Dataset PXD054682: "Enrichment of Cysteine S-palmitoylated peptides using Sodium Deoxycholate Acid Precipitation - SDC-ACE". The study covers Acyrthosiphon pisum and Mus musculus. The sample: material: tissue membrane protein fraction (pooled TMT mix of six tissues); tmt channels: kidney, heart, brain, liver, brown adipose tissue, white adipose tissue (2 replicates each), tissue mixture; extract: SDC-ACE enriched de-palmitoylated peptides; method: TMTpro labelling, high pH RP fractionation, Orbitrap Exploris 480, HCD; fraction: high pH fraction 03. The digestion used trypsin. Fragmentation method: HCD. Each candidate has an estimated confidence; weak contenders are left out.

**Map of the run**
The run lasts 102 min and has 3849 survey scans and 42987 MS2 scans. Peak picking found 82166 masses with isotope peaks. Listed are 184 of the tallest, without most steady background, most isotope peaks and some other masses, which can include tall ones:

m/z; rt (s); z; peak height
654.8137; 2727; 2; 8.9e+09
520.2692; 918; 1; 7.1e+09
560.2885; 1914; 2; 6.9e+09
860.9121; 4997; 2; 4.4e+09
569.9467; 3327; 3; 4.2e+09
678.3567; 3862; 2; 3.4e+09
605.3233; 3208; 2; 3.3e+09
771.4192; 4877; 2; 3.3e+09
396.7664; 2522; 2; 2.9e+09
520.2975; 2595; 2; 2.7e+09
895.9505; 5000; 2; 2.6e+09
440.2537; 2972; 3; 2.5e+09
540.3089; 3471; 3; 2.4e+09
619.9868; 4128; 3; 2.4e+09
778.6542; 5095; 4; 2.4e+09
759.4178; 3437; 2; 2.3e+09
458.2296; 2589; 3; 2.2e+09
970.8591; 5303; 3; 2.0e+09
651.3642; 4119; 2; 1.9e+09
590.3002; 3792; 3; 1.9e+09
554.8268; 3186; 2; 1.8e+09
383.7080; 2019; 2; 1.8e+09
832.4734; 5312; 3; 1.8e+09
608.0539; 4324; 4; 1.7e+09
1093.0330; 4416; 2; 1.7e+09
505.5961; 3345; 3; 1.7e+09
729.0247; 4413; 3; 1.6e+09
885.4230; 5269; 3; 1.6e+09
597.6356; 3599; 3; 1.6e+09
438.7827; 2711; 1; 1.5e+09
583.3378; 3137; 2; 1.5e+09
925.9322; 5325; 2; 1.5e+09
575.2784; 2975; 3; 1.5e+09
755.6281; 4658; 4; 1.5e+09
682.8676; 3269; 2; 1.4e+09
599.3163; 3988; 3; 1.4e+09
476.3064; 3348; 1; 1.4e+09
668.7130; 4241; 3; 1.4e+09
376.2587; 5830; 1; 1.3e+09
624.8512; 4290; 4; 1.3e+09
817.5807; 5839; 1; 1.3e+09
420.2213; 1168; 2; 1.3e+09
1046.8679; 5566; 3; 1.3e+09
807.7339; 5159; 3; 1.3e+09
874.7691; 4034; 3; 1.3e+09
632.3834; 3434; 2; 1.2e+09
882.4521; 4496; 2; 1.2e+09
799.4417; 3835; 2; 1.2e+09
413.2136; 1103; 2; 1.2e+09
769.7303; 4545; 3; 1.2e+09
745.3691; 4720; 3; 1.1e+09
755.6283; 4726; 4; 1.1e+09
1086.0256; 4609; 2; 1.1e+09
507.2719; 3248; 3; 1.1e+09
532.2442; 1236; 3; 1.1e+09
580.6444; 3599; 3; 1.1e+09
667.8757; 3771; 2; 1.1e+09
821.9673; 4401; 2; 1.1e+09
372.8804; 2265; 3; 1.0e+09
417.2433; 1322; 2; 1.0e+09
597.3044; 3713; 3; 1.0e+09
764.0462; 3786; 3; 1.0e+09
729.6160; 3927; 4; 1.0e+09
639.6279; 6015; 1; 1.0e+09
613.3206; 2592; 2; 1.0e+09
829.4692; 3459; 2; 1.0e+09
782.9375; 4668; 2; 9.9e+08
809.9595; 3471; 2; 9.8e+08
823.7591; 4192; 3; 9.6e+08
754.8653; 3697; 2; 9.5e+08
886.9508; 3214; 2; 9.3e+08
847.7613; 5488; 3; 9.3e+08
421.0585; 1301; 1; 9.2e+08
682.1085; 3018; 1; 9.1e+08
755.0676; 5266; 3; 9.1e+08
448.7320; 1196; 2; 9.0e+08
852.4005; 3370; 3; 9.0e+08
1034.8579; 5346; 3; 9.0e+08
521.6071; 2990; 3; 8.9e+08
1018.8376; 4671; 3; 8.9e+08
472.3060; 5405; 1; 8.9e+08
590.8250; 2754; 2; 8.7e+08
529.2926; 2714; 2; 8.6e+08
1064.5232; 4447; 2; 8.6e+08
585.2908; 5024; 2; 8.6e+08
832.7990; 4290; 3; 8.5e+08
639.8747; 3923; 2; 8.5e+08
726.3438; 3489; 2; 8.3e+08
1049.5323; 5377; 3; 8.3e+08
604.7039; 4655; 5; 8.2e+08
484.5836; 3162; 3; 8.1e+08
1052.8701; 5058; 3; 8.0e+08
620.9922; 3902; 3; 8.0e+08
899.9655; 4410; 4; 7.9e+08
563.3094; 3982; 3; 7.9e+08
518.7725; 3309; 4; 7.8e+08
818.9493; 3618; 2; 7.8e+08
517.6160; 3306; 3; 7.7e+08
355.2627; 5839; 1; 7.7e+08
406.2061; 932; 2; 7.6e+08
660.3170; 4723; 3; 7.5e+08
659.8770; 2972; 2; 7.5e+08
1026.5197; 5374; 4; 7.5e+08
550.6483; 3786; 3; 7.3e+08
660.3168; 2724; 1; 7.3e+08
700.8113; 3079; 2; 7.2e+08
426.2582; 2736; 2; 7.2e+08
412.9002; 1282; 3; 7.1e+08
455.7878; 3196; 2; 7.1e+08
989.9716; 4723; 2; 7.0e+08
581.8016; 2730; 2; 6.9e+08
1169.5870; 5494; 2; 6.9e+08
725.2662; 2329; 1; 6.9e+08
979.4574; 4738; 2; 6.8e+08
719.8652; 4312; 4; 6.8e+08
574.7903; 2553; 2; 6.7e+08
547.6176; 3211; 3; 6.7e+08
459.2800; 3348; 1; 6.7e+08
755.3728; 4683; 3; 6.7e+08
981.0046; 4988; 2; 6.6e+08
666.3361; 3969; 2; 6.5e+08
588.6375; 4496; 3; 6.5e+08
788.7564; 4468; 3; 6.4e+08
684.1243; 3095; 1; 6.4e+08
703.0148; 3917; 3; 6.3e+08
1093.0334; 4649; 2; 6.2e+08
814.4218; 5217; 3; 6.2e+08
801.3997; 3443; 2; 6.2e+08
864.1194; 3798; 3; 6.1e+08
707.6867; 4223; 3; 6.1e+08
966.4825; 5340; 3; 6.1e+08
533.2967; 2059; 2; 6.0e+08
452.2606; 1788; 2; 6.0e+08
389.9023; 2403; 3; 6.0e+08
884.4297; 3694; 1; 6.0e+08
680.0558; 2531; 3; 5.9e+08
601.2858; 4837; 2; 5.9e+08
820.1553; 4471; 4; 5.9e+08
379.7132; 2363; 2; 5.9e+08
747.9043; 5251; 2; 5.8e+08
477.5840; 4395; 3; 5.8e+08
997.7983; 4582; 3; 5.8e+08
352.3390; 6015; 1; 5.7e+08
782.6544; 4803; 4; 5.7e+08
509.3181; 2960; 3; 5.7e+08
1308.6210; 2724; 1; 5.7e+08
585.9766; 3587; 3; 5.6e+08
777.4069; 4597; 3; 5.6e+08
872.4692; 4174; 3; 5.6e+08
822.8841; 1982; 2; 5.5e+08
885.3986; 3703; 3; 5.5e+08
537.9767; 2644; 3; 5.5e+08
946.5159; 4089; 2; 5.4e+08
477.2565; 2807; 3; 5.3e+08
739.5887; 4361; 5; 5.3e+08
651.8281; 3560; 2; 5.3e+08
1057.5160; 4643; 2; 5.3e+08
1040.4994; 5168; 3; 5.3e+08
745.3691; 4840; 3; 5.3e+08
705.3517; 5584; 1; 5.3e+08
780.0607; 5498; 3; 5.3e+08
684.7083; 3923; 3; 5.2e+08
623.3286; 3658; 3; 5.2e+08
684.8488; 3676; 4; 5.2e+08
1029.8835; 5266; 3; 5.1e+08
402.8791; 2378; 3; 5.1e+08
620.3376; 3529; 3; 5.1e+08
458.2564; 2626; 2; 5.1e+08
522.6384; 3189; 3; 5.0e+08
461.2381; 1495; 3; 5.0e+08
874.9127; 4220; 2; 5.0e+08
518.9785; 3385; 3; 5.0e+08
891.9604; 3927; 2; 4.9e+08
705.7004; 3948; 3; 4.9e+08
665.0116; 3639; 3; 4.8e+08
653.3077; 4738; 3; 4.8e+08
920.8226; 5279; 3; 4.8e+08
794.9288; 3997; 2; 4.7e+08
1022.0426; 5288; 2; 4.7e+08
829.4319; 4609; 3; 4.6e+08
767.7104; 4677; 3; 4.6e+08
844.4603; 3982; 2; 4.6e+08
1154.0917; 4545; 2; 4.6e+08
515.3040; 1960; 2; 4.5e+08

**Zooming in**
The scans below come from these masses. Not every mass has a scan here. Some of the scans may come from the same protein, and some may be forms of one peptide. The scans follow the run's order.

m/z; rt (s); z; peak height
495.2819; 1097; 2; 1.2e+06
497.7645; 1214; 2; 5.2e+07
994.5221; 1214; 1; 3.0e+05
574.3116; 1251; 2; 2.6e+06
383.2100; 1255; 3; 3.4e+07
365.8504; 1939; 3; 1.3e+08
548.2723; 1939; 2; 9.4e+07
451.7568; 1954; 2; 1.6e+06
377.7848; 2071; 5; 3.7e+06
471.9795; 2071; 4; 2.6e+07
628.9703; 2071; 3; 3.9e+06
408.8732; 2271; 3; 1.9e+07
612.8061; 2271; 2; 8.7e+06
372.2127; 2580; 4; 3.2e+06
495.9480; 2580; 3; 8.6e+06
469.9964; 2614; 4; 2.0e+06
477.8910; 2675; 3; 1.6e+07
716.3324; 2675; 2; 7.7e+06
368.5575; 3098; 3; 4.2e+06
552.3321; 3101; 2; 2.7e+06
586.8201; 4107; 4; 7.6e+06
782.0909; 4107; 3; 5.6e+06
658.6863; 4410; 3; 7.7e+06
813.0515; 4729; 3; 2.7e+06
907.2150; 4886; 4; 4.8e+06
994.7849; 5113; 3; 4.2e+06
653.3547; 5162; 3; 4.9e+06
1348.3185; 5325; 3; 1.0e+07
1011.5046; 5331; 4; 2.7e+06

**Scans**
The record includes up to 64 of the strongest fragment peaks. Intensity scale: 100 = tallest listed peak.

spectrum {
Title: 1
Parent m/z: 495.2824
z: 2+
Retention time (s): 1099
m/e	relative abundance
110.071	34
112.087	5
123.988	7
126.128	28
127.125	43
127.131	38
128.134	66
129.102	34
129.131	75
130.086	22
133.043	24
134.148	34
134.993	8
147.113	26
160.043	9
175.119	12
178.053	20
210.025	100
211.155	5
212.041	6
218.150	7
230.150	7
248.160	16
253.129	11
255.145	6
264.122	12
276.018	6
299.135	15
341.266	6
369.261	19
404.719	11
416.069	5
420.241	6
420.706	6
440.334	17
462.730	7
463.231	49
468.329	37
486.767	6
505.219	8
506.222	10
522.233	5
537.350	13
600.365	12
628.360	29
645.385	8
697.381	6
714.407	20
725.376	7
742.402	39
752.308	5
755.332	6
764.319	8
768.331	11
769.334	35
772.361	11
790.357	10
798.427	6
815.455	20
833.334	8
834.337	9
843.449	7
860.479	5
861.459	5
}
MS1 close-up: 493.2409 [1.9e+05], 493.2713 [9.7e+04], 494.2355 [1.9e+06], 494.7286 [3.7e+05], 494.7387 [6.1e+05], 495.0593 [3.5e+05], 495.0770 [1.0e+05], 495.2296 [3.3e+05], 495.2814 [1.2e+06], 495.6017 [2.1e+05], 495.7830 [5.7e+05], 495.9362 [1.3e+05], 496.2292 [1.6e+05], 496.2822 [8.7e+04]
Peak annotations: 112.087 = imm R-NH3, 129.102 = y1-H2O, 130.086 = y1-NH3, 133.043 = imm C(cam), 147.113 = y1, 230.150 = y2-H2O, 248.160 = y2, 341.266 = a3, 369.261 = b3, 440.334 = a4, 468.329 = b4, 486.767 = prec-NH3^2, 522.233 = y4, 600.365 = a5, 628.360 = b5, 714.407 = a6, 725.376 = b6-NH3, 742.402 = b6, 815.455 = a7, 843.449 = b7
Candidate sequences:
1. RVIVC[Carbamidomethyl]NTK	99%

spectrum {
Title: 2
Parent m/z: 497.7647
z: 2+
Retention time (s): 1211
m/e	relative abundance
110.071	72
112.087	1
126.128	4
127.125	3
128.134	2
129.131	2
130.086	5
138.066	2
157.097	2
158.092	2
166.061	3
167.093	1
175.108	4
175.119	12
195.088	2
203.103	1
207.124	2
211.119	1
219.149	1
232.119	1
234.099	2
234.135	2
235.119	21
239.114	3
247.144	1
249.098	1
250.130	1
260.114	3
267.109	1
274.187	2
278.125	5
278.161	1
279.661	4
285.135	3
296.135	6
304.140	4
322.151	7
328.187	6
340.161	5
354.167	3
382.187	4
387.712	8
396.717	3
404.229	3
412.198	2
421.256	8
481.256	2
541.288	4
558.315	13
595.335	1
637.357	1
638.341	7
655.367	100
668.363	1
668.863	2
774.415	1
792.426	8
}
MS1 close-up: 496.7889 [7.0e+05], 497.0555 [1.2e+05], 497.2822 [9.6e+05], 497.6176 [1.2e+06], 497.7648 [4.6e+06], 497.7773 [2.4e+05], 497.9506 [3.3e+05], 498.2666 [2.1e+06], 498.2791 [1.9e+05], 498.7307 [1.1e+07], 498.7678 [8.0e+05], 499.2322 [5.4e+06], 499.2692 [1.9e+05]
Peak annotations: 110.071 = imm H, 112.087 = imm R-NH3, 158.092 = y1-NH3, 175.108 = a2, 175.119 = y1, 203.103 = b2, 207.124 = internal HP-CO, 211.119 = internal TH-CO, 219.149 = internal FV-CO, 235.119 = internal HP, 239.114 = internal TH, 247.144 = internal FV, 274.187 = y2, 279.661 = y4^2, 285.135 = internal HF, 322.151 = b3-H2O, 328.187 = y5^2, 340.161 = b3, 382.187 = internal PHF, 396.717 = y6^2, 404.229 = y3-NH3, 421.256 = y3, 481.256 = internal PHFV, 541.288 = y4-NH3, 558.315 = y4, 638.341 = y5-NH3, 655.367 = y5, 792.426 = y6
Candidate sequences:
1. TTHPHFVR	99%

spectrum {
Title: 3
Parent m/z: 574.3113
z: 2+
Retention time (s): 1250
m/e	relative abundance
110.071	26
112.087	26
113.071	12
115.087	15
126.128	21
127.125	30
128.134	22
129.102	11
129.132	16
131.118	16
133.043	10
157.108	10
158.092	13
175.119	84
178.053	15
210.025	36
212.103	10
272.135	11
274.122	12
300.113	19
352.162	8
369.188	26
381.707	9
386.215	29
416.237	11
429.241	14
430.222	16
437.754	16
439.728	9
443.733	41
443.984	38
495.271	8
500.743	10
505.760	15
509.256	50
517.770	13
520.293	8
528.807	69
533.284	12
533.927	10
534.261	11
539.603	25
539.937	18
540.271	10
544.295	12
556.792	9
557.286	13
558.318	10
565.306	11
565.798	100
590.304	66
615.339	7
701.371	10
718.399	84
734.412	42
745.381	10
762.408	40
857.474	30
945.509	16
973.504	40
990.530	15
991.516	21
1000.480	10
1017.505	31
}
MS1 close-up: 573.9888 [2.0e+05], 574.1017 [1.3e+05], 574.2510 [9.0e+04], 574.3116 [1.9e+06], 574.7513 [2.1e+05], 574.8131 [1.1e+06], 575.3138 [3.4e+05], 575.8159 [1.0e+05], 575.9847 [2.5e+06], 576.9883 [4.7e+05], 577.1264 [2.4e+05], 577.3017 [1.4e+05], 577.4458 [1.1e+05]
Peak annotations: 112.087 = imm R-NH3, 133.043 = imm C(cam), 157.108 = y1-H2O, 158.092 = y1-NH3, 175.119 = y1, 212.103 = internal PN, 272.135 = y2-NH3, 274.122 = b2, 369.188 = y3-NH3, 381.707 = b6^2, 386.215 = y3, 429.241 = y7-NH3^2, 430.222 = b3, 437.754 = y7^2, 509.256 = y8-NH3^2, 517.770 = y8^2, 533.284 = y4, 558.318 = b4, 565.306 = prec-H2O^2, 565.798 = prec-NH3^2, 590.304 = y5, 615.339 = b5, 701.371 = y6-NH3, 718.399 = y6, 734.412 = a6, 745.381 = b6-NH3, 762.408 = b6, 857.474 = y7-NH3, 945.509 = a8, 973.504 = b8, 1017.505 = y8-NH3
Candidate sequences:
1. IC[Carbamidomethyl]RKGFPNR	99%

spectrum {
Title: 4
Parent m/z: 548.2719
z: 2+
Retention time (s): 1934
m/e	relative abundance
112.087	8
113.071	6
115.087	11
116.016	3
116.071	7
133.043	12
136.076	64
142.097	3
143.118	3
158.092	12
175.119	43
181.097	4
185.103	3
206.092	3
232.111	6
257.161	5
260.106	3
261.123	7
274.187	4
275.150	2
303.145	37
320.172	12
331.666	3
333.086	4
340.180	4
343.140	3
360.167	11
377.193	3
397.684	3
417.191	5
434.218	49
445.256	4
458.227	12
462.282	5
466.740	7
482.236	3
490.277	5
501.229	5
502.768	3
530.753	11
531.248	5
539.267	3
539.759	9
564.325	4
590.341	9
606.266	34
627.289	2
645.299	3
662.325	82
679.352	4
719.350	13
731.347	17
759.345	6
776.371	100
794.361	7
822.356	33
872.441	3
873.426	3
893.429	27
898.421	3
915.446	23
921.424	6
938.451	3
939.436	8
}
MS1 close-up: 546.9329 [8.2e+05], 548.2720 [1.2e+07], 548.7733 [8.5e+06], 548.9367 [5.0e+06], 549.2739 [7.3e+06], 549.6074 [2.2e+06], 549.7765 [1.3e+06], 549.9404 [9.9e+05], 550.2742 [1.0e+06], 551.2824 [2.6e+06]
Peak annotations: 112.087 = imm R-NH3, 133.043 = imm C(cam), 136.076 = imm Y, 158.092 = y1-NH3, 175.119 = y1, 232.111 = internal C[Carbamidomethyl]V-CO, 257.161 = y2-NH3, 260.106 = internal C[Carbamidomethyl]V, 274.187 = y2, 303.145 = b2-NH3, 320.172 = b2, 331.666 = b6^2, 333.086 = internal GDC[Carbamidomethyl], 360.167 = b3-NH3, 377.193 = b3, 417.191 = y3-NH3, 434.218 = y3, 458.227 = y8-NH3^2, 462.282 = a4, 466.740 = y8^2, 490.277 = b4, 539.267 = prec-H2O^2, 539.759 = prec-NH3^2, 606.266 = y5, 645.299 = b6-NH3, 662.325 = b6, 719.350 = y6, 759.345 = y7-NH3, 776.371 = y7, 794.361 = a7, 822.356 = b7, 893.429 = a8, 915.446 = y8-NH3, 921.424 = b8
Candidate sequences:
1. YRGIGDC[Carbamidomethyl]VR	99%

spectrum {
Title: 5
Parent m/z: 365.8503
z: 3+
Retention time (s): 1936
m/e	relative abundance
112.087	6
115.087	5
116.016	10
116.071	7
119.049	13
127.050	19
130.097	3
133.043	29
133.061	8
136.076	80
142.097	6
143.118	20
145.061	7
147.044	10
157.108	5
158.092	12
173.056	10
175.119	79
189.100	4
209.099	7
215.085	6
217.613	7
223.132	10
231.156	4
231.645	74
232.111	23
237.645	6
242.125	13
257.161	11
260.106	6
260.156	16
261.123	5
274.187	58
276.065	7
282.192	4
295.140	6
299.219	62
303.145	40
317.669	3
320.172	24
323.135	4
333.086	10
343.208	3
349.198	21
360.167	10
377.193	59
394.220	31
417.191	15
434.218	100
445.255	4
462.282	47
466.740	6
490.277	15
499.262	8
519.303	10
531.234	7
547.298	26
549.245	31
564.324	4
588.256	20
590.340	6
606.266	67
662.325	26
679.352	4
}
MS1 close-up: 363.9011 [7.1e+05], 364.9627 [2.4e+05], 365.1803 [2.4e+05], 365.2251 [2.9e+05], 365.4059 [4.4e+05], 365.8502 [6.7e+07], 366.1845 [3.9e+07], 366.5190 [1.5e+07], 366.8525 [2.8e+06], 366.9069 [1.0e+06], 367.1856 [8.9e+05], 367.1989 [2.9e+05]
Same neutral mass as scan 4, at another charge and at about the same time. The peaks in common include scan 4's b3, b4, b6, y1, y2, y3, y5 and y8^2.
Peak annotations: 112.087 = imm R-NH3, 133.043 = imm C(cam), 136.076 = imm Y, 145.061 = internal GD-CO, 157.108 = y1-H2O, 158.092 = y1-NH3, 173.056 = internal GD, 175.119 = y1, 189.100 = b3^2, 209.099 = y3-NH3^2, 217.613 = y3^2, 232.111 = internal C[Carbamidomethyl]V-CO, 257.161 = y2-NH3, 260.106 = internal C[Carbamidomethyl]V, 274.187 = y2, 276.065 = internal DC[Carbamidomethyl], 303.145 = b2-NH3, 320.172 = b2, 333.086 = internal GDC[Carbamidomethyl], 349.198 = a3, 360.167 = b3-NH3, 377.193 = b3, 417.191 = y3-NH3, 434.218 = y3, 462.282 = a4, 466.740 = y8^2, 490.277 = b4, 519.303 = a5, 531.234 = y4-H2O, 547.298 = b5, 549.245 = y4, 588.256 = y5-H2O, 606.266 = y5, 662.325 = b6
Candidate sequences:
1. YRGIGDC[Carbamidomethyl]VR	99%

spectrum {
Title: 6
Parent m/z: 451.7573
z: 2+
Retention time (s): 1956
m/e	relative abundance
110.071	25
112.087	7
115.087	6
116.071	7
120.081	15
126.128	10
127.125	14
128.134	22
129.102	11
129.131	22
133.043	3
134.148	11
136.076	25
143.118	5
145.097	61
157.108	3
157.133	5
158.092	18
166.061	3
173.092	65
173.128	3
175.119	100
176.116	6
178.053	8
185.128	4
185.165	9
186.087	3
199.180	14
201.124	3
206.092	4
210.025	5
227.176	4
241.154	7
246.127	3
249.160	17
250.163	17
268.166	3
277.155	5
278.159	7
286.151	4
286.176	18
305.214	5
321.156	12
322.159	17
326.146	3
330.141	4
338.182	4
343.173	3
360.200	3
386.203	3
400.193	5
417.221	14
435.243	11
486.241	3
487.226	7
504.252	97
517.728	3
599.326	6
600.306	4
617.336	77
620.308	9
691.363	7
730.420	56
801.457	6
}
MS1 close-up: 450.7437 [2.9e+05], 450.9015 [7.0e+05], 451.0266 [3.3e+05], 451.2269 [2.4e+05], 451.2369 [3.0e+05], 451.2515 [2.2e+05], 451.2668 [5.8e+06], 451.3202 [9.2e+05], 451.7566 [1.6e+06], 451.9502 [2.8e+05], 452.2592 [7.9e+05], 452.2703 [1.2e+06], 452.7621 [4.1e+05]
Peak annotations: 112.087 = imm R-NH3, 145.097 = a2, 157.108 = y1-H2O, 157.133 = internal AL-CO, 158.092 = y1-NH3, 173.092 = b2, 173.128 = internal LS-CO, 175.119 = y1, 185.128 = internal AL, 186.087 = internal GQ, 199.180 = internal LL-CO, 201.124 = internal LS, 227.176 = internal LL, 268.166 = b3-H2O, 286.151 = y2-NH3, 286.176 = b3, 330.141 = internal SGGQ, 343.173 = y3-NH3, 360.200 = y3, 400.193 = y4-NH3, 417.221 = y4, 486.241 = y5-H2O, 487.226 = y5-NH3, 504.252 = y5, 599.326 = y6-H2O, 600.306 = y6-NH3, 617.336 = y6, 730.420 = y7, 801.457 = y8
Candidate sequences:
1. TALLSGGQR	99%

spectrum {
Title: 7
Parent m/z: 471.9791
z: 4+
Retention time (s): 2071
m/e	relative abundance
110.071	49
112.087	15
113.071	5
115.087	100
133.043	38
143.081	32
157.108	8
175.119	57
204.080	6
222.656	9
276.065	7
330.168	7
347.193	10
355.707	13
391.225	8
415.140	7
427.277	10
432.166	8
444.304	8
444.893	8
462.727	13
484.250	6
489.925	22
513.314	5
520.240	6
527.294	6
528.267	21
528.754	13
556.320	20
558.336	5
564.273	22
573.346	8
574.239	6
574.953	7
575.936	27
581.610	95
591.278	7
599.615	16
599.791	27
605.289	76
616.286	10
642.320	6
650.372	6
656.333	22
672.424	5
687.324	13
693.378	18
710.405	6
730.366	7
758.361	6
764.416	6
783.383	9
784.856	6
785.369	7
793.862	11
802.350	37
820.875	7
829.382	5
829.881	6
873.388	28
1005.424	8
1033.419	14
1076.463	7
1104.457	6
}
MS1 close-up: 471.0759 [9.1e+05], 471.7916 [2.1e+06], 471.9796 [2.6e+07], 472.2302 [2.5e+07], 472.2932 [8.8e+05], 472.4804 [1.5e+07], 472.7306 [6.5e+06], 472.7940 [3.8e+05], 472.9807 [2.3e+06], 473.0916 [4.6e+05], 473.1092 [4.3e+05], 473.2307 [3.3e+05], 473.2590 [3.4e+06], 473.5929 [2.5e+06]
Peak annotations: 110.071 = imm H, 112.087 = imm R-NH3, 115.087 = a2, 133.043 = imm C(cam), 143.081 = b2, 157.108 = y1-H2O, 175.119 = y1, 222.656 = y3^2, 276.065 = internal C[Carbamidomethyl]D, 347.193 = y5-NH3^2, 355.707 = y5^2, 391.225 = y6^2, 427.277 = y3-NH3, 432.166 = internal C[Carbamidomethyl]DR, 444.304 = y3, 462.727 = y7-NH3^2, 489.925 = y12^3, 520.240 = y8-NH3^2, 528.267 = y13^3, 528.754 = y8^2, 556.320 = y4-NH3, 564.273 = y9^2, 573.346 = y4, 574.239 = b5, 581.610 = y14^3, 591.278 = y10-NH3^2, 599.791 = y10^2, 605.289 = y15^3, 656.333 = y11^2, 687.324 = b6, 693.378 = y5-NH3, 710.405 = y5, 730.366 = a7, 758.361 = b7, 764.416 = y6-NH3, 783.383 = y13-NH3^2, 1076.463 = a10, 1104.457 = b10
Candidate sequences:
1. AAC[Carbamidomethyl]DRLAADC[Carbamidomethyl]AHELRR	99%

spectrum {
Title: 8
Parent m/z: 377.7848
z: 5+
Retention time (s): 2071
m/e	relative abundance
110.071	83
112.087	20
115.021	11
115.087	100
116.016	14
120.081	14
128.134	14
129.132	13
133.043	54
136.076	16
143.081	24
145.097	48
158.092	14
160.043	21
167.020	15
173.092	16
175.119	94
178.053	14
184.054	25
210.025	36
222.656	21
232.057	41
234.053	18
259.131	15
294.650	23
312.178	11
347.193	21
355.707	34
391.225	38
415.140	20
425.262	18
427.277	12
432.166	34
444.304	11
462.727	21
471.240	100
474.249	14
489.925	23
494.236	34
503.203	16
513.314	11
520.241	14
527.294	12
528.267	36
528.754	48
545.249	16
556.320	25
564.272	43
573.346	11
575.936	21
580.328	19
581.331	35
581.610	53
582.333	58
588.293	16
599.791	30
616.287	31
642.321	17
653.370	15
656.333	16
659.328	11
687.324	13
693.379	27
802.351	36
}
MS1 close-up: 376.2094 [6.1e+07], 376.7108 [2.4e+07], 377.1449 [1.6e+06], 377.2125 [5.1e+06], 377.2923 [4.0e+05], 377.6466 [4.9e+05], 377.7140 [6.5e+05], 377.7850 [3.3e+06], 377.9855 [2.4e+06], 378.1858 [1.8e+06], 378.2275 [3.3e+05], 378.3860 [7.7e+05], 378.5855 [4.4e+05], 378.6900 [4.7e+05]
The same neutral mass as scan 7, in a different charge state and at about the same time. Shared peaks include that scan's y6^2, y8^2, y9^2, y10^2, y11^2, y12^3, y13^3 and y14^3.
Peak annotations: 110.071 = imm H, 112.087 = imm R-NH3, 115.087 = a2, 133.043 = imm C(cam), 143.081 = b2, 158.092 = y1-NH3, 175.119 = y1, 222.656 = y3^2, 347.193 = y5-NH3^2, 355.707 = y5^2, 391.225 = y6^2, 427.277 = y3-NH3, 432.166 = internal C[Carbamidomethyl]DR, 444.304 = y3, 462.727 = y7-NH3^2, 471.240 = y7^2, 489.925 = y12^3, 503.203 = internal AC[Carbamidomethyl]DR, 520.241 = y8-NH3^2, 528.267 = y13^3, 528.754 = y8^2, 545.249 = internal C[Carbamidomethyl]DRL, 556.320 = y4-NH3, 564.272 = y9^2, 573.346 = y4, 581.610 = y14^3, 599.791 = y10^2, 656.333 = y11^2, 659.328 = a6, 687.324 = b6, 693.379 = y5-NH3
Candidate sequences:
1. AAC[Carbamidomethyl]DRLAADC[Carbamidomethyl]AHELRR	99%

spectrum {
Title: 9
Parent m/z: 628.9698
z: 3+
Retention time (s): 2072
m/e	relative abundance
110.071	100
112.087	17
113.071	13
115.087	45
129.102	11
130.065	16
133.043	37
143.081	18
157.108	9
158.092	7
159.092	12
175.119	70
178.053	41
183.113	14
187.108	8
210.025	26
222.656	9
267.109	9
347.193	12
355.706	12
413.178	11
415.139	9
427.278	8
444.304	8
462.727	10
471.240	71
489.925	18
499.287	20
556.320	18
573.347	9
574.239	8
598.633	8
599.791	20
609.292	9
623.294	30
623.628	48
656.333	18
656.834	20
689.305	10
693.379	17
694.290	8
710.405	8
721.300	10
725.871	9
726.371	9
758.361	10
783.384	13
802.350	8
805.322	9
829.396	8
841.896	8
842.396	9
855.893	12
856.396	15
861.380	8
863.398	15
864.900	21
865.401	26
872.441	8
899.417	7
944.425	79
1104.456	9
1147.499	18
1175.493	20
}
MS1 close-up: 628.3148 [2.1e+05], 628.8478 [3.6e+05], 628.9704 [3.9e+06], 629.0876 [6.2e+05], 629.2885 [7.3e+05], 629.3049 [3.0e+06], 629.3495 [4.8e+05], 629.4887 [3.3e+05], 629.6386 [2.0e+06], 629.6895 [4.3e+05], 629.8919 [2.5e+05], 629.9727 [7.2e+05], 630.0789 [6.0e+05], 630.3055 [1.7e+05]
Same neutral mass as scan 8, in a different charge state and at about the same time. Shared peaks include that scan's y1, y3, y3^2, y4, y5^2, y7^2, y10^2 and y11^2.
Peak annotations: 110.071 = imm H, 112.087 = imm R-NH3, 115.087 = a2, 133.043 = imm C(cam), 143.081 = b2, 157.108 = y1-H2O, 158.092 = y1-NH3, 175.119 = y1, 222.656 = y3^2, 267.109 = internal HE, 347.193 = y5-NH3^2, 355.706 = y5^2, 427.278 = y3-NH3, 444.304 = y3, 462.727 = y7-NH3^2, 471.240 = y7^2, 556.320 = y4-NH3, 573.347 = y4, 574.239 = b5, 599.791 = y10^2, 623.294 = prec-NH3^3, 623.628 = prec-NH3^3 M+1, 656.333 = y11^2, 656.834 = y11^2 M+1, 693.379 = y5-NH3, 710.405 = y5, 721.300 = b13^2, 725.871 = y12-NH3^2, 726.371 = y12-NH3^2 M+1, 758.361 = b7, 783.384 = y13-NH3^2, 829.396 = b8, 855.893 = b15^2, 856.396 = b15^2 M+1, 863.398 = y14-NH3^2, 944.425 = b9, 1104.456 = b10, 1147.499 = a11, 1175.493 = b11
Candidate sequences:
1. AAC[Carbamidomethyl]DRLAADC[Carbamidomethyl]AHELRR	99%

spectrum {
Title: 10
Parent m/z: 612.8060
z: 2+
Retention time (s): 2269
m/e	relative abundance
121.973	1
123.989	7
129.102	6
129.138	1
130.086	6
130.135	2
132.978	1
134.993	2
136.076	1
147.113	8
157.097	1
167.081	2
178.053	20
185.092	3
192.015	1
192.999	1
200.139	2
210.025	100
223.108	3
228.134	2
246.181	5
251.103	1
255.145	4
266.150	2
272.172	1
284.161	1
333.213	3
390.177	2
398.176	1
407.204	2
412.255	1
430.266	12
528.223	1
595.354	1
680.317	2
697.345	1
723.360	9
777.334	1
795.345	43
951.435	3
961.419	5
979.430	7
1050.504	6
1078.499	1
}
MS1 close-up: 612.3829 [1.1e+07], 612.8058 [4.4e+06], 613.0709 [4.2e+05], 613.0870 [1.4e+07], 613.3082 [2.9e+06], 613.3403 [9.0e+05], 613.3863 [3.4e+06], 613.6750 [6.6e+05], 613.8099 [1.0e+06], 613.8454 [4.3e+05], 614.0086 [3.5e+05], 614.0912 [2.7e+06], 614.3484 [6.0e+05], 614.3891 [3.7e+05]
Peak annotations: 129.102 = y1-H2O, 130.086 = y1-NH3, 136.076 = imm Y, 147.113 = y1, 223.108 = a2, 246.181 = y2, 251.103 = b2, 266.150 = internal PSV-H2O, 284.161 = internal PSV, 333.213 = y3, 390.177 = b3-NH3, 398.176 = b6^2, 407.204 = b3, 412.255 = y4-H2O, 430.266 = y4, 680.317 = b5, 777.334 = b6-H2O, 795.345 = b6, 951.435 = a8, 961.419 = b8-H2O, 979.430 = b8, 1050.504 = a9, 1078.499 = b9
Candidate sequences:
1. SYRLC[Carbamidomethyl]DPSVK	99%

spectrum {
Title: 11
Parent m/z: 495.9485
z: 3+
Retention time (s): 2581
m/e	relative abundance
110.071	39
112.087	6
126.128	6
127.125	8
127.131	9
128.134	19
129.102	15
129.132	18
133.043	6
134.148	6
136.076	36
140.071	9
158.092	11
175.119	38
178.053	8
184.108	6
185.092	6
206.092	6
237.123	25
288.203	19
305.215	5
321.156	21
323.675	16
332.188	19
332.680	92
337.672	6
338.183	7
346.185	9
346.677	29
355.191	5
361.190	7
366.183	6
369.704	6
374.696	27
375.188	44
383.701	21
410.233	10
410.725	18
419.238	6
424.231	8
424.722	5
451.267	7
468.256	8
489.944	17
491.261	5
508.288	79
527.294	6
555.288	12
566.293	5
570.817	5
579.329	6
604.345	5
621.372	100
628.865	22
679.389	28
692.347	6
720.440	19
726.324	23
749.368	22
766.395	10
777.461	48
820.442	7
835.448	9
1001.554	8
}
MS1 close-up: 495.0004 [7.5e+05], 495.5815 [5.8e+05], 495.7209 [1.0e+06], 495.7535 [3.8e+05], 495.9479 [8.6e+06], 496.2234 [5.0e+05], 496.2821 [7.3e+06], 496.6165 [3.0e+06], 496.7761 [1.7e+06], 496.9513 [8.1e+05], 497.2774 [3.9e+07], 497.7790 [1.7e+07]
Peak annotations: 110.071 = imm H, 112.087 = imm R-NH3, 136.076 = imm Y, 158.092 = y1-NH3, 175.119 = y1, 321.156 = y2-NH3, 338.183 = y2, 346.185 = b6-H2O^2, 346.677 = b6-NH3^2, 355.191 = b6^2, 374.696 = b7-H2O^2, 375.188 = b7-NH3^2, 383.701 = b7^2, 424.231 = b8-H2O^2, 424.722 = b8-NH3^2, 451.267 = y3, 468.256 = b4-NH3, 489.944 = prec-H2O^3, 491.261 = y4-NH3, 508.288 = y4, 555.288 = b5-NH3, 570.817 = y10-NH3^2, 579.329 = y10^2, 604.345 = y5-NH3, 621.372 = y5, 628.865 = y11^2, 679.389 = y12^2, 692.347 = b6-NH3, 720.440 = y6, 749.368 = b7-NH3, 766.395 = b7, 777.461 = y7, 1001.554 = y9
Candidate sequences:
1. QTVRSHGVLGLYR	99%

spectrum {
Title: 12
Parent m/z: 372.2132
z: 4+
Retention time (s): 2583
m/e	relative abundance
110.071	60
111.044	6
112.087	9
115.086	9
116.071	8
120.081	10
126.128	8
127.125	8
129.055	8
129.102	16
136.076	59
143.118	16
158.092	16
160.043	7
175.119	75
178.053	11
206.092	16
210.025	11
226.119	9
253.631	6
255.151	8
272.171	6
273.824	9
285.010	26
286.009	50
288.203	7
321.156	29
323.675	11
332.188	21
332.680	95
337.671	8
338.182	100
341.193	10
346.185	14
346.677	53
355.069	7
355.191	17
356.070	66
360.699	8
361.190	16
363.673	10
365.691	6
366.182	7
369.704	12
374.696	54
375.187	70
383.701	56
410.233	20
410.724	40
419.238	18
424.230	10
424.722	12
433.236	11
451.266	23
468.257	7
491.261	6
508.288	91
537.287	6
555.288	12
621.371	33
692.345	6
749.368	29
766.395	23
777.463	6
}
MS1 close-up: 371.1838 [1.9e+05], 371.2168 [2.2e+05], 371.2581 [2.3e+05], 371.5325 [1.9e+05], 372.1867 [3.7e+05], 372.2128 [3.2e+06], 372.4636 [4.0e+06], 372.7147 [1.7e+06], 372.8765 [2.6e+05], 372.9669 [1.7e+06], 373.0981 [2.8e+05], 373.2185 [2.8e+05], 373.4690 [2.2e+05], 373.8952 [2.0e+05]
Same neutral mass as scan 11, in a different charge state and at about the same time. The peaks in common include scan 11's b7, b7^2, y1, y2, y3, y4, y5 and y7.
Peak annotations: 110.071 = imm H, 112.087 = imm R-NH3, 136.076 = imm Y, 158.092 = y1-NH3, 175.119 = y1, 321.156 = y2-NH3, 338.182 = y2, 346.185 = b6-H2O^2, 346.677 = b6-NH3^2, 355.191 = b6^2, 374.696 = b7-H2O^2, 375.187 = b7-NH3^2, 383.701 = b7^2, 424.230 = b8-H2O^2, 424.722 = b8-NH3^2, 433.236 = b8^2, 451.266 = y3, 468.257 = b4-NH3, 491.261 = y4-NH3, 508.288 = y4, 555.288 = b5-NH3, 621.371 = y5, 692.345 = b6-NH3, 749.368 = b7-NH3, 766.395 = b7, 777.463 = y7
Candidate sequences:
1. QTVRSHGVLGLYR	99%

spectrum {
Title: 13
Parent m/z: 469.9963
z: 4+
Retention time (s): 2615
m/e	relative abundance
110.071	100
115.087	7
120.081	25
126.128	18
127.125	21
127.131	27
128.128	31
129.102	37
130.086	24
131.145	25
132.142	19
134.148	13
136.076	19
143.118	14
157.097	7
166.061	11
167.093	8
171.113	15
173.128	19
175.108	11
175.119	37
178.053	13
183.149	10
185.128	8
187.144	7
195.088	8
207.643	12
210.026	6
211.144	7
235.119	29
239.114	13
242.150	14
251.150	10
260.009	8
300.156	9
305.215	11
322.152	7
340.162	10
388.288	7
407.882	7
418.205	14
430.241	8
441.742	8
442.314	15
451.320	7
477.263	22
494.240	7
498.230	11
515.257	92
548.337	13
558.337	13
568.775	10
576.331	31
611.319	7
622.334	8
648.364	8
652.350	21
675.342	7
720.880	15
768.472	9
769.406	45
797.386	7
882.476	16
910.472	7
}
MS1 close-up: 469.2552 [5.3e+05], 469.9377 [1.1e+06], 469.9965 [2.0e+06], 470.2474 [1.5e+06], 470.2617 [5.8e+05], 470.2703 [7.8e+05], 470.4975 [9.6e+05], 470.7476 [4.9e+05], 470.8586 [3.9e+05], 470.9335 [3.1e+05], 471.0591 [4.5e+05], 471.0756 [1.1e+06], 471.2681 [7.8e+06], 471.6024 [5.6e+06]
Compared with scan 2, the neutral mass is about 882.44 Da heavier. The peaks in common include that scan's b3 and y1. Moved by the same mass, divided by the ion's charge: scan 2's y4^2 to 720.880 (y11^2 here), y5^2 to 769.406 (y12^2 here).
Peak annotations: 110.071 = imm H, 120.081 = imm F, 175.108 = a2, 175.119 = y1, 322.152 = b3-H2O, 340.162 = b3, 418.205 = y3, 498.230 = y4-NH3, 515.257 = y4, 568.775 = b9^2, 611.319 = y5-NH3, 652.350 = y10^2, 720.880 = y11^2, 769.406 = y12^2, 797.386 = internal PHFVRC[Carbamidomethyl]
Candidate sequences:
1. TTHPHFVRC[Carbamidomethyl]IIPNER	99%

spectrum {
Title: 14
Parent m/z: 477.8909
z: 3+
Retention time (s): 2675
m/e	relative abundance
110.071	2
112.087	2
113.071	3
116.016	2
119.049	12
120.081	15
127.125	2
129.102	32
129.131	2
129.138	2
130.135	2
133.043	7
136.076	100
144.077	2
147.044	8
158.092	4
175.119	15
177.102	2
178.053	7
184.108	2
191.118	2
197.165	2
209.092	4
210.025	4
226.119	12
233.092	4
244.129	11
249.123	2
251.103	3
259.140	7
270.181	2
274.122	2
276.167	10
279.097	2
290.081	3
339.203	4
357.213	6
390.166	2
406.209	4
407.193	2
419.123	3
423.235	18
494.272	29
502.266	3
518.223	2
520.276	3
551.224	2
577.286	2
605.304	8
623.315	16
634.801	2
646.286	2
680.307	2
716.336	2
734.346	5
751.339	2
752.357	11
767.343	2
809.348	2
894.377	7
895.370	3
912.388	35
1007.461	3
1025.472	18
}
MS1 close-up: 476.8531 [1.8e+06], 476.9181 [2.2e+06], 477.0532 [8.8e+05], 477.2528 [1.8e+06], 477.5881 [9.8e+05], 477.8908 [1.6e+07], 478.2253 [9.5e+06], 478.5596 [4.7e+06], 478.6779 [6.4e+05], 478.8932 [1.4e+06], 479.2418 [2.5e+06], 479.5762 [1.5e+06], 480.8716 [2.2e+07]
Peak annotations: 112.087 = imm R-NH3, 120.081 = imm F, 133.043 = imm C(cam), 136.076 = imm Y, 158.092 = y1-NH3, 175.119 = y1, 244.129 = internal DK, 249.123 = internal FT, 251.103 = a2, 259.140 = y2-NH3, 274.122 = internal IC[Carbamidomethyl], 276.167 = y2, 279.097 = b2, 290.081 = internal C[Carbamidomethyl]E, 357.213 = internal DKI, 390.166 = b3-NH3, 406.209 = y3-NH3, 407.193 = b3, 419.123 = internal C[Carbamidomethyl]EE, 423.235 = y3, 494.272 = y4, 502.266 = b4-H2O, 520.276 = b4, 577.286 = y9^2, 605.304 = y5-H2O, 623.315 = y5, 634.801 = y10^2, 680.307 = b5, 716.336 = prec^2, 734.346 = y6-H2O, 752.357 = y6, 809.348 = b6, 894.377 = y7-H2O, 895.370 = y7-NH3, 912.388 = y7, 1007.461 = y8-H2O, 1025.472 = y8
Candidate sequences:
1. YDKIC[Carbamidomethyl]EEAFTR	99%

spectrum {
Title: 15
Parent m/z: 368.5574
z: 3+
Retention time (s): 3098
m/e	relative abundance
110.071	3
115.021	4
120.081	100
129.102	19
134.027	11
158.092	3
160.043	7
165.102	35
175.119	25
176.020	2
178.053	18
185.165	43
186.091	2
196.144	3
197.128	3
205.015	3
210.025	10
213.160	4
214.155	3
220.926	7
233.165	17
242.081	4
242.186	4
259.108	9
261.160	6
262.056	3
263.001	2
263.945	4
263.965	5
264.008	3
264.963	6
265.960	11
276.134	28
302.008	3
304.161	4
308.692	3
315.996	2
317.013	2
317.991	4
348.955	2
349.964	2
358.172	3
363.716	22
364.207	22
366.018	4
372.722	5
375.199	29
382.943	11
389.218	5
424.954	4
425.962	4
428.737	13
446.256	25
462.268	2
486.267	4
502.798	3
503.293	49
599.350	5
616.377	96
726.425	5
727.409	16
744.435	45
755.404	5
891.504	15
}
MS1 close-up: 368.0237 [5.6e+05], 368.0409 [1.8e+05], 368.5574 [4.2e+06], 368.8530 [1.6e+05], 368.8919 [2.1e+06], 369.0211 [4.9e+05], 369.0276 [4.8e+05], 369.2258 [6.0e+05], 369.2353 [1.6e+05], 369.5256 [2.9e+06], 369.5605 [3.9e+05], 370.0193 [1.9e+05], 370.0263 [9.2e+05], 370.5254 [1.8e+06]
Peak annotations: 120.081 = imm F, 158.092 = y1-NH3, 175.119 = y1, 185.165 = a2, 213.160 = b2, 233.165 = internal IF-CO, 242.186 = internal LK, 261.160 = internal IF, 276.134 = internal FQ, 304.161 = y2, 308.692 = y5^2, 358.172 = y3-NH3, 363.716 = y6-H2O^2, 364.207 = y6-NH3^2, 372.722 = y6^2, 375.199 = y3, 389.218 = internal IFQ, 446.256 = y7^2, 486.267 = y4-NH3, 502.798 = y8^2, 503.293 = y4, 599.350 = y5-NH3, 616.377 = y5, 726.425 = y6-H2O, 727.409 = y6-NH3, 744.435 = y6, 891.504 = y7
Candidate sequences:
1. VIFQLKAER	99%

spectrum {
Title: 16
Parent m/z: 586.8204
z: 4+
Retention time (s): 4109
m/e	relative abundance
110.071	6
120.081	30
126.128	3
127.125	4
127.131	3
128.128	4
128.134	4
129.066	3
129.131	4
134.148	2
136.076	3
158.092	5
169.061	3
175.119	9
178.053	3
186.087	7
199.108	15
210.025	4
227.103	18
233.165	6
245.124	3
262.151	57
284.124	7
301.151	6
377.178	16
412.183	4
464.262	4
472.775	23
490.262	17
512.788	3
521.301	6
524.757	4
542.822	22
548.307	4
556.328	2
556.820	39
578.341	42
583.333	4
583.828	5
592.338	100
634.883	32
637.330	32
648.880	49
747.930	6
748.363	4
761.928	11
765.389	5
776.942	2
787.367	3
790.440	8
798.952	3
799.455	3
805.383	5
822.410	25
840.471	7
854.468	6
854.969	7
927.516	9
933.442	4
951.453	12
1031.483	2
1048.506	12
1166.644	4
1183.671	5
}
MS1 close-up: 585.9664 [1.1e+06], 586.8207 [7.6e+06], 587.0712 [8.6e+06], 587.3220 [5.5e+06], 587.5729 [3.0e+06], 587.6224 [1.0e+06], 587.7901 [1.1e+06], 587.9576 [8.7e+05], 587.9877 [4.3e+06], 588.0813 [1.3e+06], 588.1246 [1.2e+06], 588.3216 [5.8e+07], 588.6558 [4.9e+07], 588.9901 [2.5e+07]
Peak annotations: 120.081 = imm F, 136.076 = imm Y, 158.092 = y1-NH3, 175.119 = y1, 186.087 = internal GQ, 199.108 = internal PE-CO, 227.103 = internal PE, 245.124 = y2-NH3, 262.151 = y2, 284.124 = internal PEG, 377.178 = y3, 412.183 = internal PEGQ, 464.262 = b7-NH3^2, 472.775 = b7^2, 490.262 = y4, 512.788 = b8-NH3^2, 521.301 = b8^2, 524.757 = y9^2, 548.307 = b9-NH3^2, 556.820 = b9^2, 583.333 = b10-H2O^2, 583.828 = b10-NH3^2, 592.338 = b10^2, 637.330 = y5, 648.880 = b11^2, 748.363 = y6-NH3, 761.928 = b13^2, 765.389 = y6, 790.440 = b14^2, 805.383 = y7-NH3, 822.410 = y7, 854.468 = b15^2, 854.969 = b15^2 M+1, 927.516 = b7-NH3, 933.442 = y8-H2O, 951.453 = y8, 1031.483 = y9-NH3, 1048.506 = y9, 1166.644 = b10-NH3, 1183.671 = b10
Candidate sequences:
1. QRYRILNPAAIPEGQFIDSR	99%

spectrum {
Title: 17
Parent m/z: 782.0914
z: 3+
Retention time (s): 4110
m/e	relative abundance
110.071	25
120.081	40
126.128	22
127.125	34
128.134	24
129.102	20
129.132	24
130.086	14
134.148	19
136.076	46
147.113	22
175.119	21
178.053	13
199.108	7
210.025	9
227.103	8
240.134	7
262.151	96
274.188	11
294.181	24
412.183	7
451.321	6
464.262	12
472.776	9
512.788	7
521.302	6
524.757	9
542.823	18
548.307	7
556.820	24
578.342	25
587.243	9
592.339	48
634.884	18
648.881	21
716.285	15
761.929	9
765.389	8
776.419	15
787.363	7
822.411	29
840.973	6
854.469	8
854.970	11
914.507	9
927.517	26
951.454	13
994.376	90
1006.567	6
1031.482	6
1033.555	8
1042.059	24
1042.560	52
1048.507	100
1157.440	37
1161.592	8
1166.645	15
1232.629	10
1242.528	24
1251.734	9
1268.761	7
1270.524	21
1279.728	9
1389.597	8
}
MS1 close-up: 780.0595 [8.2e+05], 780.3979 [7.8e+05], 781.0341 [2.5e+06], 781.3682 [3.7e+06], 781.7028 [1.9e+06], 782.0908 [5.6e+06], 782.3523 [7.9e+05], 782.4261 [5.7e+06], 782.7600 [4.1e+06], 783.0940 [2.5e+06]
The same neutral mass as scan 16, in a different charge state and at about the same time. The peaks in common include that scan's b15^2, y1, y2, y6, y7, y8, y9 and y9^2.
Peak annotations: 120.081 = imm F, 136.076 = imm Y, 175.119 = y1, 199.108 = internal PE-CO, 227.103 = internal PE, 240.134 = internal PAA, 262.151 = y2, 412.183 = internal PEGQ, 464.262 = b7-NH3^2, 472.776 = b7^2, 512.788 = b8-NH3^2, 521.302 = b8^2, 524.757 = y9^2, 548.307 = b9-NH3^2, 556.820 = b9^2, 592.339 = b10^2, 648.881 = b11^2, 761.929 = b13^2, 765.389 = y6, 776.419 = prec-NH3^3, 822.411 = y7, 854.469 = b15^2, 854.970 = b15^2 M+1, 927.517 = b7-NH3, 951.454 = y8, 1031.482 = y9-NH3, 1033.555 = b18-NH3^2, 1042.059 = b18^2, 1042.560 = b18^2 M+1, 1048.507 = y9, 1161.592 = y10, 1166.645 = b10-NH3, 1232.629 = y11, 1279.728 = b11-NH3
Candidate sequences:
1. QRYRILNPAAIPEGQFIDSR	99%

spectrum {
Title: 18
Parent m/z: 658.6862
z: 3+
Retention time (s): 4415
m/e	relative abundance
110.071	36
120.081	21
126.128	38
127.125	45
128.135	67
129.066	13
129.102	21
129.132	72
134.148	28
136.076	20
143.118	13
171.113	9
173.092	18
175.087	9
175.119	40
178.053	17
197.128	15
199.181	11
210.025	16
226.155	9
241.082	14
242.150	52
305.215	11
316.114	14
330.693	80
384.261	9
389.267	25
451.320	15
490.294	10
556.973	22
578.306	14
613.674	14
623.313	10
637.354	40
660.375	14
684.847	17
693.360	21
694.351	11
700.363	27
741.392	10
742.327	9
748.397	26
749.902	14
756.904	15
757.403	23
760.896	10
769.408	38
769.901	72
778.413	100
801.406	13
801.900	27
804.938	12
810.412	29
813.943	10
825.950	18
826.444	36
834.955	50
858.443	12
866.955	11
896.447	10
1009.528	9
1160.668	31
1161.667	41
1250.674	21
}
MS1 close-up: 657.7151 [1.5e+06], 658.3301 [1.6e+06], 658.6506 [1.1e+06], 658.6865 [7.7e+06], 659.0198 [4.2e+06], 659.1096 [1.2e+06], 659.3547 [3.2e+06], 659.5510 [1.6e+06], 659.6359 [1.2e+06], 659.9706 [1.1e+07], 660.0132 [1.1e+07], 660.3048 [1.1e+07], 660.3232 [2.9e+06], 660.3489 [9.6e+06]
Peak annotations: 129.066 = b2, 175.119 = y1, 242.150 = b3, 330.693 = y5^2, 578.306 = y14^3, 637.354 = prec-CH4SO^3, 660.375 = y5, 778.413 = y13-CH4SO^2, 801.406 = y13-H2O^2, 801.900 = y13-NH3^2, 810.412 = y13^2, 834.955 = y14-CH4SO^2, 858.443 = y14-NH3^2, 866.955 = y14^2, 1250.674 = b12-CH4SO
Candidate sequences:
1. AGLLGLLEEM[Oxidation]RDERLSR	90%

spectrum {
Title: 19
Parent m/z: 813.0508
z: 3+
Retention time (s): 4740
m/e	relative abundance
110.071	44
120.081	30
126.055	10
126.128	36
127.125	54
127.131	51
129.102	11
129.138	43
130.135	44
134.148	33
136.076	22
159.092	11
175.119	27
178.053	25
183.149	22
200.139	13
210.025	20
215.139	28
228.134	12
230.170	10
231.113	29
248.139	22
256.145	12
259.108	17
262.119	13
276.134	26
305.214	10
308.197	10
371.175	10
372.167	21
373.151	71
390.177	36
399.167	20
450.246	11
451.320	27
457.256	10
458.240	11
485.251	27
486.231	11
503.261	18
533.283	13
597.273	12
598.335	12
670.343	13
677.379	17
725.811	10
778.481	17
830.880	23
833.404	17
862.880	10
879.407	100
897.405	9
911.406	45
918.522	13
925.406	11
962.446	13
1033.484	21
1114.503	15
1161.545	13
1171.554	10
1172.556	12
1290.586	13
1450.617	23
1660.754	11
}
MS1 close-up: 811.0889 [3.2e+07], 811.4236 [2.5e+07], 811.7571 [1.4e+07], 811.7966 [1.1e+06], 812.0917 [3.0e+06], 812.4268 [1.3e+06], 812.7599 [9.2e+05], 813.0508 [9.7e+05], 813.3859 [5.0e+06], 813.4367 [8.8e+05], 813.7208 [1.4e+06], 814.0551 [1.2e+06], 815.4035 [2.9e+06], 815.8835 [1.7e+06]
Peak annotations: 110.071 = imm H, 120.081 = imm F, 136.076 = imm Y, 175.119 = y1, 248.139 = a2, 259.108 = b2-NH3, 276.134 = b2, 308.197 = internal IPP, 371.175 = internal PIC[Carbamidomethyl], 372.167 = b3-H2O, 373.151 = b3-NH3, 390.177 = b3, 450.246 = y3, 485.251 = b4-H2O, 486.231 = b4-NH3, 503.261 = b4, 533.283 = y4-CH4SO, 597.273 = internal PPIC[Carbamidomethyl]E, 598.335 = b5-H2O, 670.343 = y5-CH4SO, 830.880 = y13-CH4SO^2, 833.404 = y6-CH4SO, 862.880 = y13^2, 879.407 = y14-CH4SO^2, 897.405 = y6, 911.406 = y14^2, 962.446 = y7-CH4SO, 1033.484 = y8-CH4SO, 1161.545 = y9-CH4SO, 1290.586 = y10-CH4SO, 1450.617 = y11-CH4SO, 1660.754 = y13-CH4SO
Candidate sequences:
1. QFNLIPPIC[Carbamidomethyl]EQAEYHM[Oxidation]FQR	99%

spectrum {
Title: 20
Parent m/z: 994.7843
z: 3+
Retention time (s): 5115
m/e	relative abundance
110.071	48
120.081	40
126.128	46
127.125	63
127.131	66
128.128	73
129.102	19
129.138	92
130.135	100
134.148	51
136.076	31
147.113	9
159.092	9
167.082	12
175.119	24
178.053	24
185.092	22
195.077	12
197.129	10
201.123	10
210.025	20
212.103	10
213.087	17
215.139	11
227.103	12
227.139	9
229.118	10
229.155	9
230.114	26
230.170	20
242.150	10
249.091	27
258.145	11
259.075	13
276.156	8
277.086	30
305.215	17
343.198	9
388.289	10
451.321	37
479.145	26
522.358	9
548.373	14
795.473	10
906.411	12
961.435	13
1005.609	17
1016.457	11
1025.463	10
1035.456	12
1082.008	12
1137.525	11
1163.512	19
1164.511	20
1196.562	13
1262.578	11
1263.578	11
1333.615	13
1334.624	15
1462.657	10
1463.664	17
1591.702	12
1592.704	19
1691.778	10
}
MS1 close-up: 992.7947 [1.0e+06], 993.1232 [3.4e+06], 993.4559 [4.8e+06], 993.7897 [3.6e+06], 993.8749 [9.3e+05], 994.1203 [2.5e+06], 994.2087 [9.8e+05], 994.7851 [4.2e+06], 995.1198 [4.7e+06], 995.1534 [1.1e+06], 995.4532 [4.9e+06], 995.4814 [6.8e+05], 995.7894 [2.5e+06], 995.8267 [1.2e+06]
Peak annotations: 129.102 = y1-H2O, 147.113 = y1, 213.087 = b2-CH4SO, 249.091 = a2, 258.145 = y2-H2O, 259.075 = b2-H2O, 276.156 = y2, 277.086 = b2, 479.145 = b4, 906.411 = y7, 1016.457 = y17-NH3^2, 1035.456 = y8, 1262.578 = y10, 1263.578 = y10 M+1, 1333.615 = y11, 1334.624 = y11 M+1, 1462.657 = y12, 1463.664 = y12 M+1, 1591.702 = y13, 1592.704 = y13 M+1
Candidate sequences:
1. M[Oxidation]ESDLTQLQTEVEEAVQEC[Carbamidomethyl]RNAEEK	90%

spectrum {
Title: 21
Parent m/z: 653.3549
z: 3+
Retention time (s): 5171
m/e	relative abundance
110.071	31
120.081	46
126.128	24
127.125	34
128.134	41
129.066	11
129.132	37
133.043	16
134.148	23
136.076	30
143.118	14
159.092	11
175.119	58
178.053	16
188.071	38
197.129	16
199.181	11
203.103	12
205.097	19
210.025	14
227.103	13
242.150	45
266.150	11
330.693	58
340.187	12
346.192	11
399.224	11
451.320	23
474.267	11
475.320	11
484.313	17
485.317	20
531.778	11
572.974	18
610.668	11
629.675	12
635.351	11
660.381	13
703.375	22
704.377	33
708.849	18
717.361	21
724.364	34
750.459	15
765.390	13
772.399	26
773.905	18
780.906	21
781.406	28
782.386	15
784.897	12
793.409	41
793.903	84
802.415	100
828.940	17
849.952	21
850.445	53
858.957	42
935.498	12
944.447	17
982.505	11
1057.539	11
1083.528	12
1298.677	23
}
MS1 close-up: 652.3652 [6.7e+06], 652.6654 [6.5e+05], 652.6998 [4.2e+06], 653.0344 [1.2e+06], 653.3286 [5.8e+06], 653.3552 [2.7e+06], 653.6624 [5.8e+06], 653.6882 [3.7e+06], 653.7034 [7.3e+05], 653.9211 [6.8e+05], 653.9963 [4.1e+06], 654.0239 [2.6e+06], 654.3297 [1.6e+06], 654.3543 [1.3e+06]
Compared with scan 18, the neutral mass is about 15.99 Da lighter. The peaks in common include that scan's b2, b3, y1, y5 and y5^2. Moved by the same mass, divided by the ion's charge: scan 18's y13^2 to 802.415, y14^2 to 858.957, y14^3 to 572.974.
Peak annotations: 129.066 = b2, 175.119 = y1, 242.150 = b3, 330.693 = y5^2, 531.778 = y8^2, 572.974 = y14^3, 610.668 = y15^3, 629.675 = y16^3, 660.381 = y5, 708.849 = y11-NH3^2, 717.361 = y11^2, 765.390 = y12-NH3^2, 773.905 = y12^2, 793.409 = y13-H2O^2, 793.903 = y13-NH3^2, 802.415 = y13^2, 849.952 = y14-H2O^2, 850.445 = y14-NH3^2, 858.957 = y14^2, 935.498 = y16-NH3^2, 1298.677 = b12
Candidate sequences:
1. AGLLGLLEEMRDERLSR	99%

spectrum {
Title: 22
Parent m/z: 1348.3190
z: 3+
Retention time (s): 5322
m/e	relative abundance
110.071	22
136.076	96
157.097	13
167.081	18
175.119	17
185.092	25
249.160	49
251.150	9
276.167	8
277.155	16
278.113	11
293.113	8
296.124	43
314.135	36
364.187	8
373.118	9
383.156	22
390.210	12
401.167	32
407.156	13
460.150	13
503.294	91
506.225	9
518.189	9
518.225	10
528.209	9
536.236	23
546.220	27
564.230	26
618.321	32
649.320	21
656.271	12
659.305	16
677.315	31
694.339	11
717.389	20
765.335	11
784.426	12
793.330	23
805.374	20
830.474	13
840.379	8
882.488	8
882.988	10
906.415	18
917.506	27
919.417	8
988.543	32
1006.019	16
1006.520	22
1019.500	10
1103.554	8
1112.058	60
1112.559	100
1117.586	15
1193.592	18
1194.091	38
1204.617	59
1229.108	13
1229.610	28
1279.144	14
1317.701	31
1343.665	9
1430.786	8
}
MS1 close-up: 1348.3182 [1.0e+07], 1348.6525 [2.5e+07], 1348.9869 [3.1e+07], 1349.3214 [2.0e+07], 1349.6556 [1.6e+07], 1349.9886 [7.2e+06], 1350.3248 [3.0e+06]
Peak annotations: 110.071 = imm H, 136.076 = imm Y, 157.097 = internal PS-CO, 167.081 = internal PS-H2O, 175.119 = y1, 185.092 = internal PS, 249.160 = a2, 251.150 = internal HL, 276.167 = y2, 277.155 = b2, 278.113 = internal NY, 293.113 = internal YE, 296.124 = internal PSE-H2O, 314.135 = internal PSE, 364.187 = internal SYL, 373.118 = internal PDC[Carbamidomethyl], 390.210 = y3, 401.167 = internal PSES, 407.156 = internal NYE, 460.150 = internal PDC[Carbamidomethyl]S, 503.294 = y4, 506.225 = internal NYEV, 564.230 = internal PSESY, 618.321 = y5, 649.320 = a6, 656.271 = internal PDC[Carbamidomethyl]SPV, 659.305 = b6-H2O, 677.315 = b6, 717.389 = y6, 784.426 = y14^2, 830.474 = y7, 840.379 = b7, 882.488 = y16^2, 882.988 = y16^2 M+1, 917.506 = y8, 988.543 = y9, 1006.019 = y18^2, 1006.520 = y18^2 M+1, 1103.554 = y20-NH3^2, 1112.058 = y20^2, 1112.559 = y20^2 M+1, 1117.586 = y10, 1193.592 = y21^2, 1194.091 = y21^2 M+1, 1204.617 = y11, 1229.108 = y22^2, 1229.610 = y22^2 M+1, 1317.701 = y12, 1430.786 = y13
Candidate sequences:
1. LYPSESYLQNYEVAYPDC[Carbamidomethyl]SPVHLISEASLVDLNTR	99%

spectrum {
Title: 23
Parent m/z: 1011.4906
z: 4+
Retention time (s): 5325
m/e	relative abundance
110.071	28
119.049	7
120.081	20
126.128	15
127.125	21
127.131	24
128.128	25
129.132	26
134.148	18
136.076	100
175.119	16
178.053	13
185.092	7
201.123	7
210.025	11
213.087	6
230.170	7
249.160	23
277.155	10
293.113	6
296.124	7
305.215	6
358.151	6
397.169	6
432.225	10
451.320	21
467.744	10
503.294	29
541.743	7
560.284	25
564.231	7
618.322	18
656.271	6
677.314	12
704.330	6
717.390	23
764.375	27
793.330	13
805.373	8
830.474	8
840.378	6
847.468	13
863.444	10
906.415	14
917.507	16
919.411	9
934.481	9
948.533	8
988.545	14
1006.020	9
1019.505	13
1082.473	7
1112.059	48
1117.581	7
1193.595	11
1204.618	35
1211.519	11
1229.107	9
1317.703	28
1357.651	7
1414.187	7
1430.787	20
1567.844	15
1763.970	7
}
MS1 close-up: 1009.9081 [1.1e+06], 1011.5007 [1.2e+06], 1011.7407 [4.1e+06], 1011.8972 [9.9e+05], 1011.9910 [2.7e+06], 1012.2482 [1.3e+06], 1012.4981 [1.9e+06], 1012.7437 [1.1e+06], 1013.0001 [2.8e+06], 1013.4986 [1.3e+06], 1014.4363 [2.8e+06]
The same neutral mass as scan 22, in a different charge state and at about the same time. Recurring here: that scan's y10, y11, y12, y13, y18^2, y20^2, y21^2 and y22^2.
Peak annotations: 110.071 = imm H, 136.076 = imm Y, 175.119 = y1, 185.092 = internal PS, 201.123 = internal IS, 213.087 = internal PD, 249.160 = a2, 277.155 = b2, 293.113 = internal YE, 503.294 = y4, 564.231 = internal PSESY, 618.322 = y5, 656.271 = internal PDC[Carbamidomethyl]SPV, 677.314 = b6, 717.390 = y6, 830.474 = y7, 840.378 = b7, 917.507 = y8, 988.545 = y9, 1006.020 = y18^2, 1112.059 = y20^2, 1117.581 = y10, 1193.595 = y21^2, 1204.618 = y11, 1229.107 = y22^2, 1317.703 = y12, 1430.787 = y13, 1567.844 = y14, 1763.970 = y16
Candidate sequences:
1. LYPSESYLQNYEVAYPDC[Carbamidomethyl]SPVHLISEASLVDLNTR	99%

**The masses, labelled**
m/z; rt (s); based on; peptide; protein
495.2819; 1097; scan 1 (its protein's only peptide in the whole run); RVIVC[Carbamidomethyl]NTK; Lgals3 (rests on one peptide)
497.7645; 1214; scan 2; TTHPHFVR; Myh6 (or a close relative)
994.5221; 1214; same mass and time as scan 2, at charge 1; TTHPHFVR; Myh6 (or a close relative)
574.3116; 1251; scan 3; IC[Carbamidomethyl]RKGFPNR; Myh6 (or a close relative)
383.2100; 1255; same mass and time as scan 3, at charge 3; IC[Carbamidomethyl]RKGFPNR; Myh6 (or a close relative)
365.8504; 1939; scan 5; YRGIGDC[Carbamidomethyl]VR; Slc25a1
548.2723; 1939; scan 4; YRGIGDC[Carbamidomethyl]VR; Slc25a1
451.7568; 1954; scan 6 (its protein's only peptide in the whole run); TALLSGGQR; Abcg4 (rests on one peptide)
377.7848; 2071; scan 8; AAC[Carbamidomethyl]DRLAADC[Carbamidomethyl]AHELRR; Dhrs1
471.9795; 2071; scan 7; AAC[Carbamidomethyl]DRLAADC[Carbamidomethyl]AHELRR; Dhrs1
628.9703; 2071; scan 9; AAC[Carbamidomethyl]DRLAADC[Carbamidomethyl]AHELRR; Dhrs1
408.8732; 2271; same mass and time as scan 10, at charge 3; SYRLC[Carbamidomethyl]DPSVK; Mtarc2
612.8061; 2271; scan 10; SYRLC[Carbamidomethyl]DPSVK; Mtarc2
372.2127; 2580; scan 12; QTVRSHGVLGLYR; Slc25a1
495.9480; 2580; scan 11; QTVRSHGVLGLYR; Slc25a1
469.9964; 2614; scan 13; TTHPHFVRC[Carbamidomethyl]IIPNER; Myh6
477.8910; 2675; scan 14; YDKIC[Carbamidomethyl]EEAFTR; Ogdh
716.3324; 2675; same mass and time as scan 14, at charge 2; YDKIC[Carbamidomethyl]EEAFTR; Ogdh
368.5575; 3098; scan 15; VIFQLKAER; Myh6 (or a close relative)
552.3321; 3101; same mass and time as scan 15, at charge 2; VIFQLKAER; Myh6 (or a close relative)
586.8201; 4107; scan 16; QRYRILNPAAIPEGQFIDSR; Myh6 (or a close relative)
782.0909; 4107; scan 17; QRYRILNPAAIPEGQFIDSR; Myh6 (or a close relative)
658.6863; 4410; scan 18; AGLLGLLEEM[Oxidation]RDERLSR; Myh6 (or a close relative)
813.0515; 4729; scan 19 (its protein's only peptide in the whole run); QFNLIPPIC[Carbamidomethyl]EQAEYHM[Oxidation]FQR; Kcnab2 (rests on one peptide)
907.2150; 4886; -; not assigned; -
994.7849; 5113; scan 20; M[Oxidation]ESDLTQLQTEVEEAVQEC[Carbamidomethyl]RNAEEK; Myh6
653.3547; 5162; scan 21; AGLLGLLEEMRDERLSR; Myh6 (or a close relative)
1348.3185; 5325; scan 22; LYPSESYLQNYEVAYPDC[Carbamidomethyl]SPVHLISEASLVDLNTR; Mtarc2
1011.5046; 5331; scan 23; LYPSESYLQNYEVAYPDC[Carbamidomethyl]SPVHLISEASLVDLNTR; Mtarc2

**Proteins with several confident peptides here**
- Scans 2, 3, 13, 15, 16, 17, 18, 20 and 21: 7 peptides of Myosin-6 (Myh6, Q02566). These scans cover residues 274-282, 666-680, 706-714, 722-741, 769-785 and 1732-1756 of its 1938 residues. 5 of the peptides could also come from a close relative.
- Scans 4, 5, 11 and 12: 2 peptides of Tricarboxylate transport protein, mitochondrial (Slc25a1, Q8JZU2). These scans cover residues 64-85 of its 311 residues.
- Scans 10, 22 and 23: 2 peptides of Mitochondrial amidoxime reducing component 2 (Mtarc2, Q922Q1). These scans cover residues 194-228 and 297-306 of its 338 residues.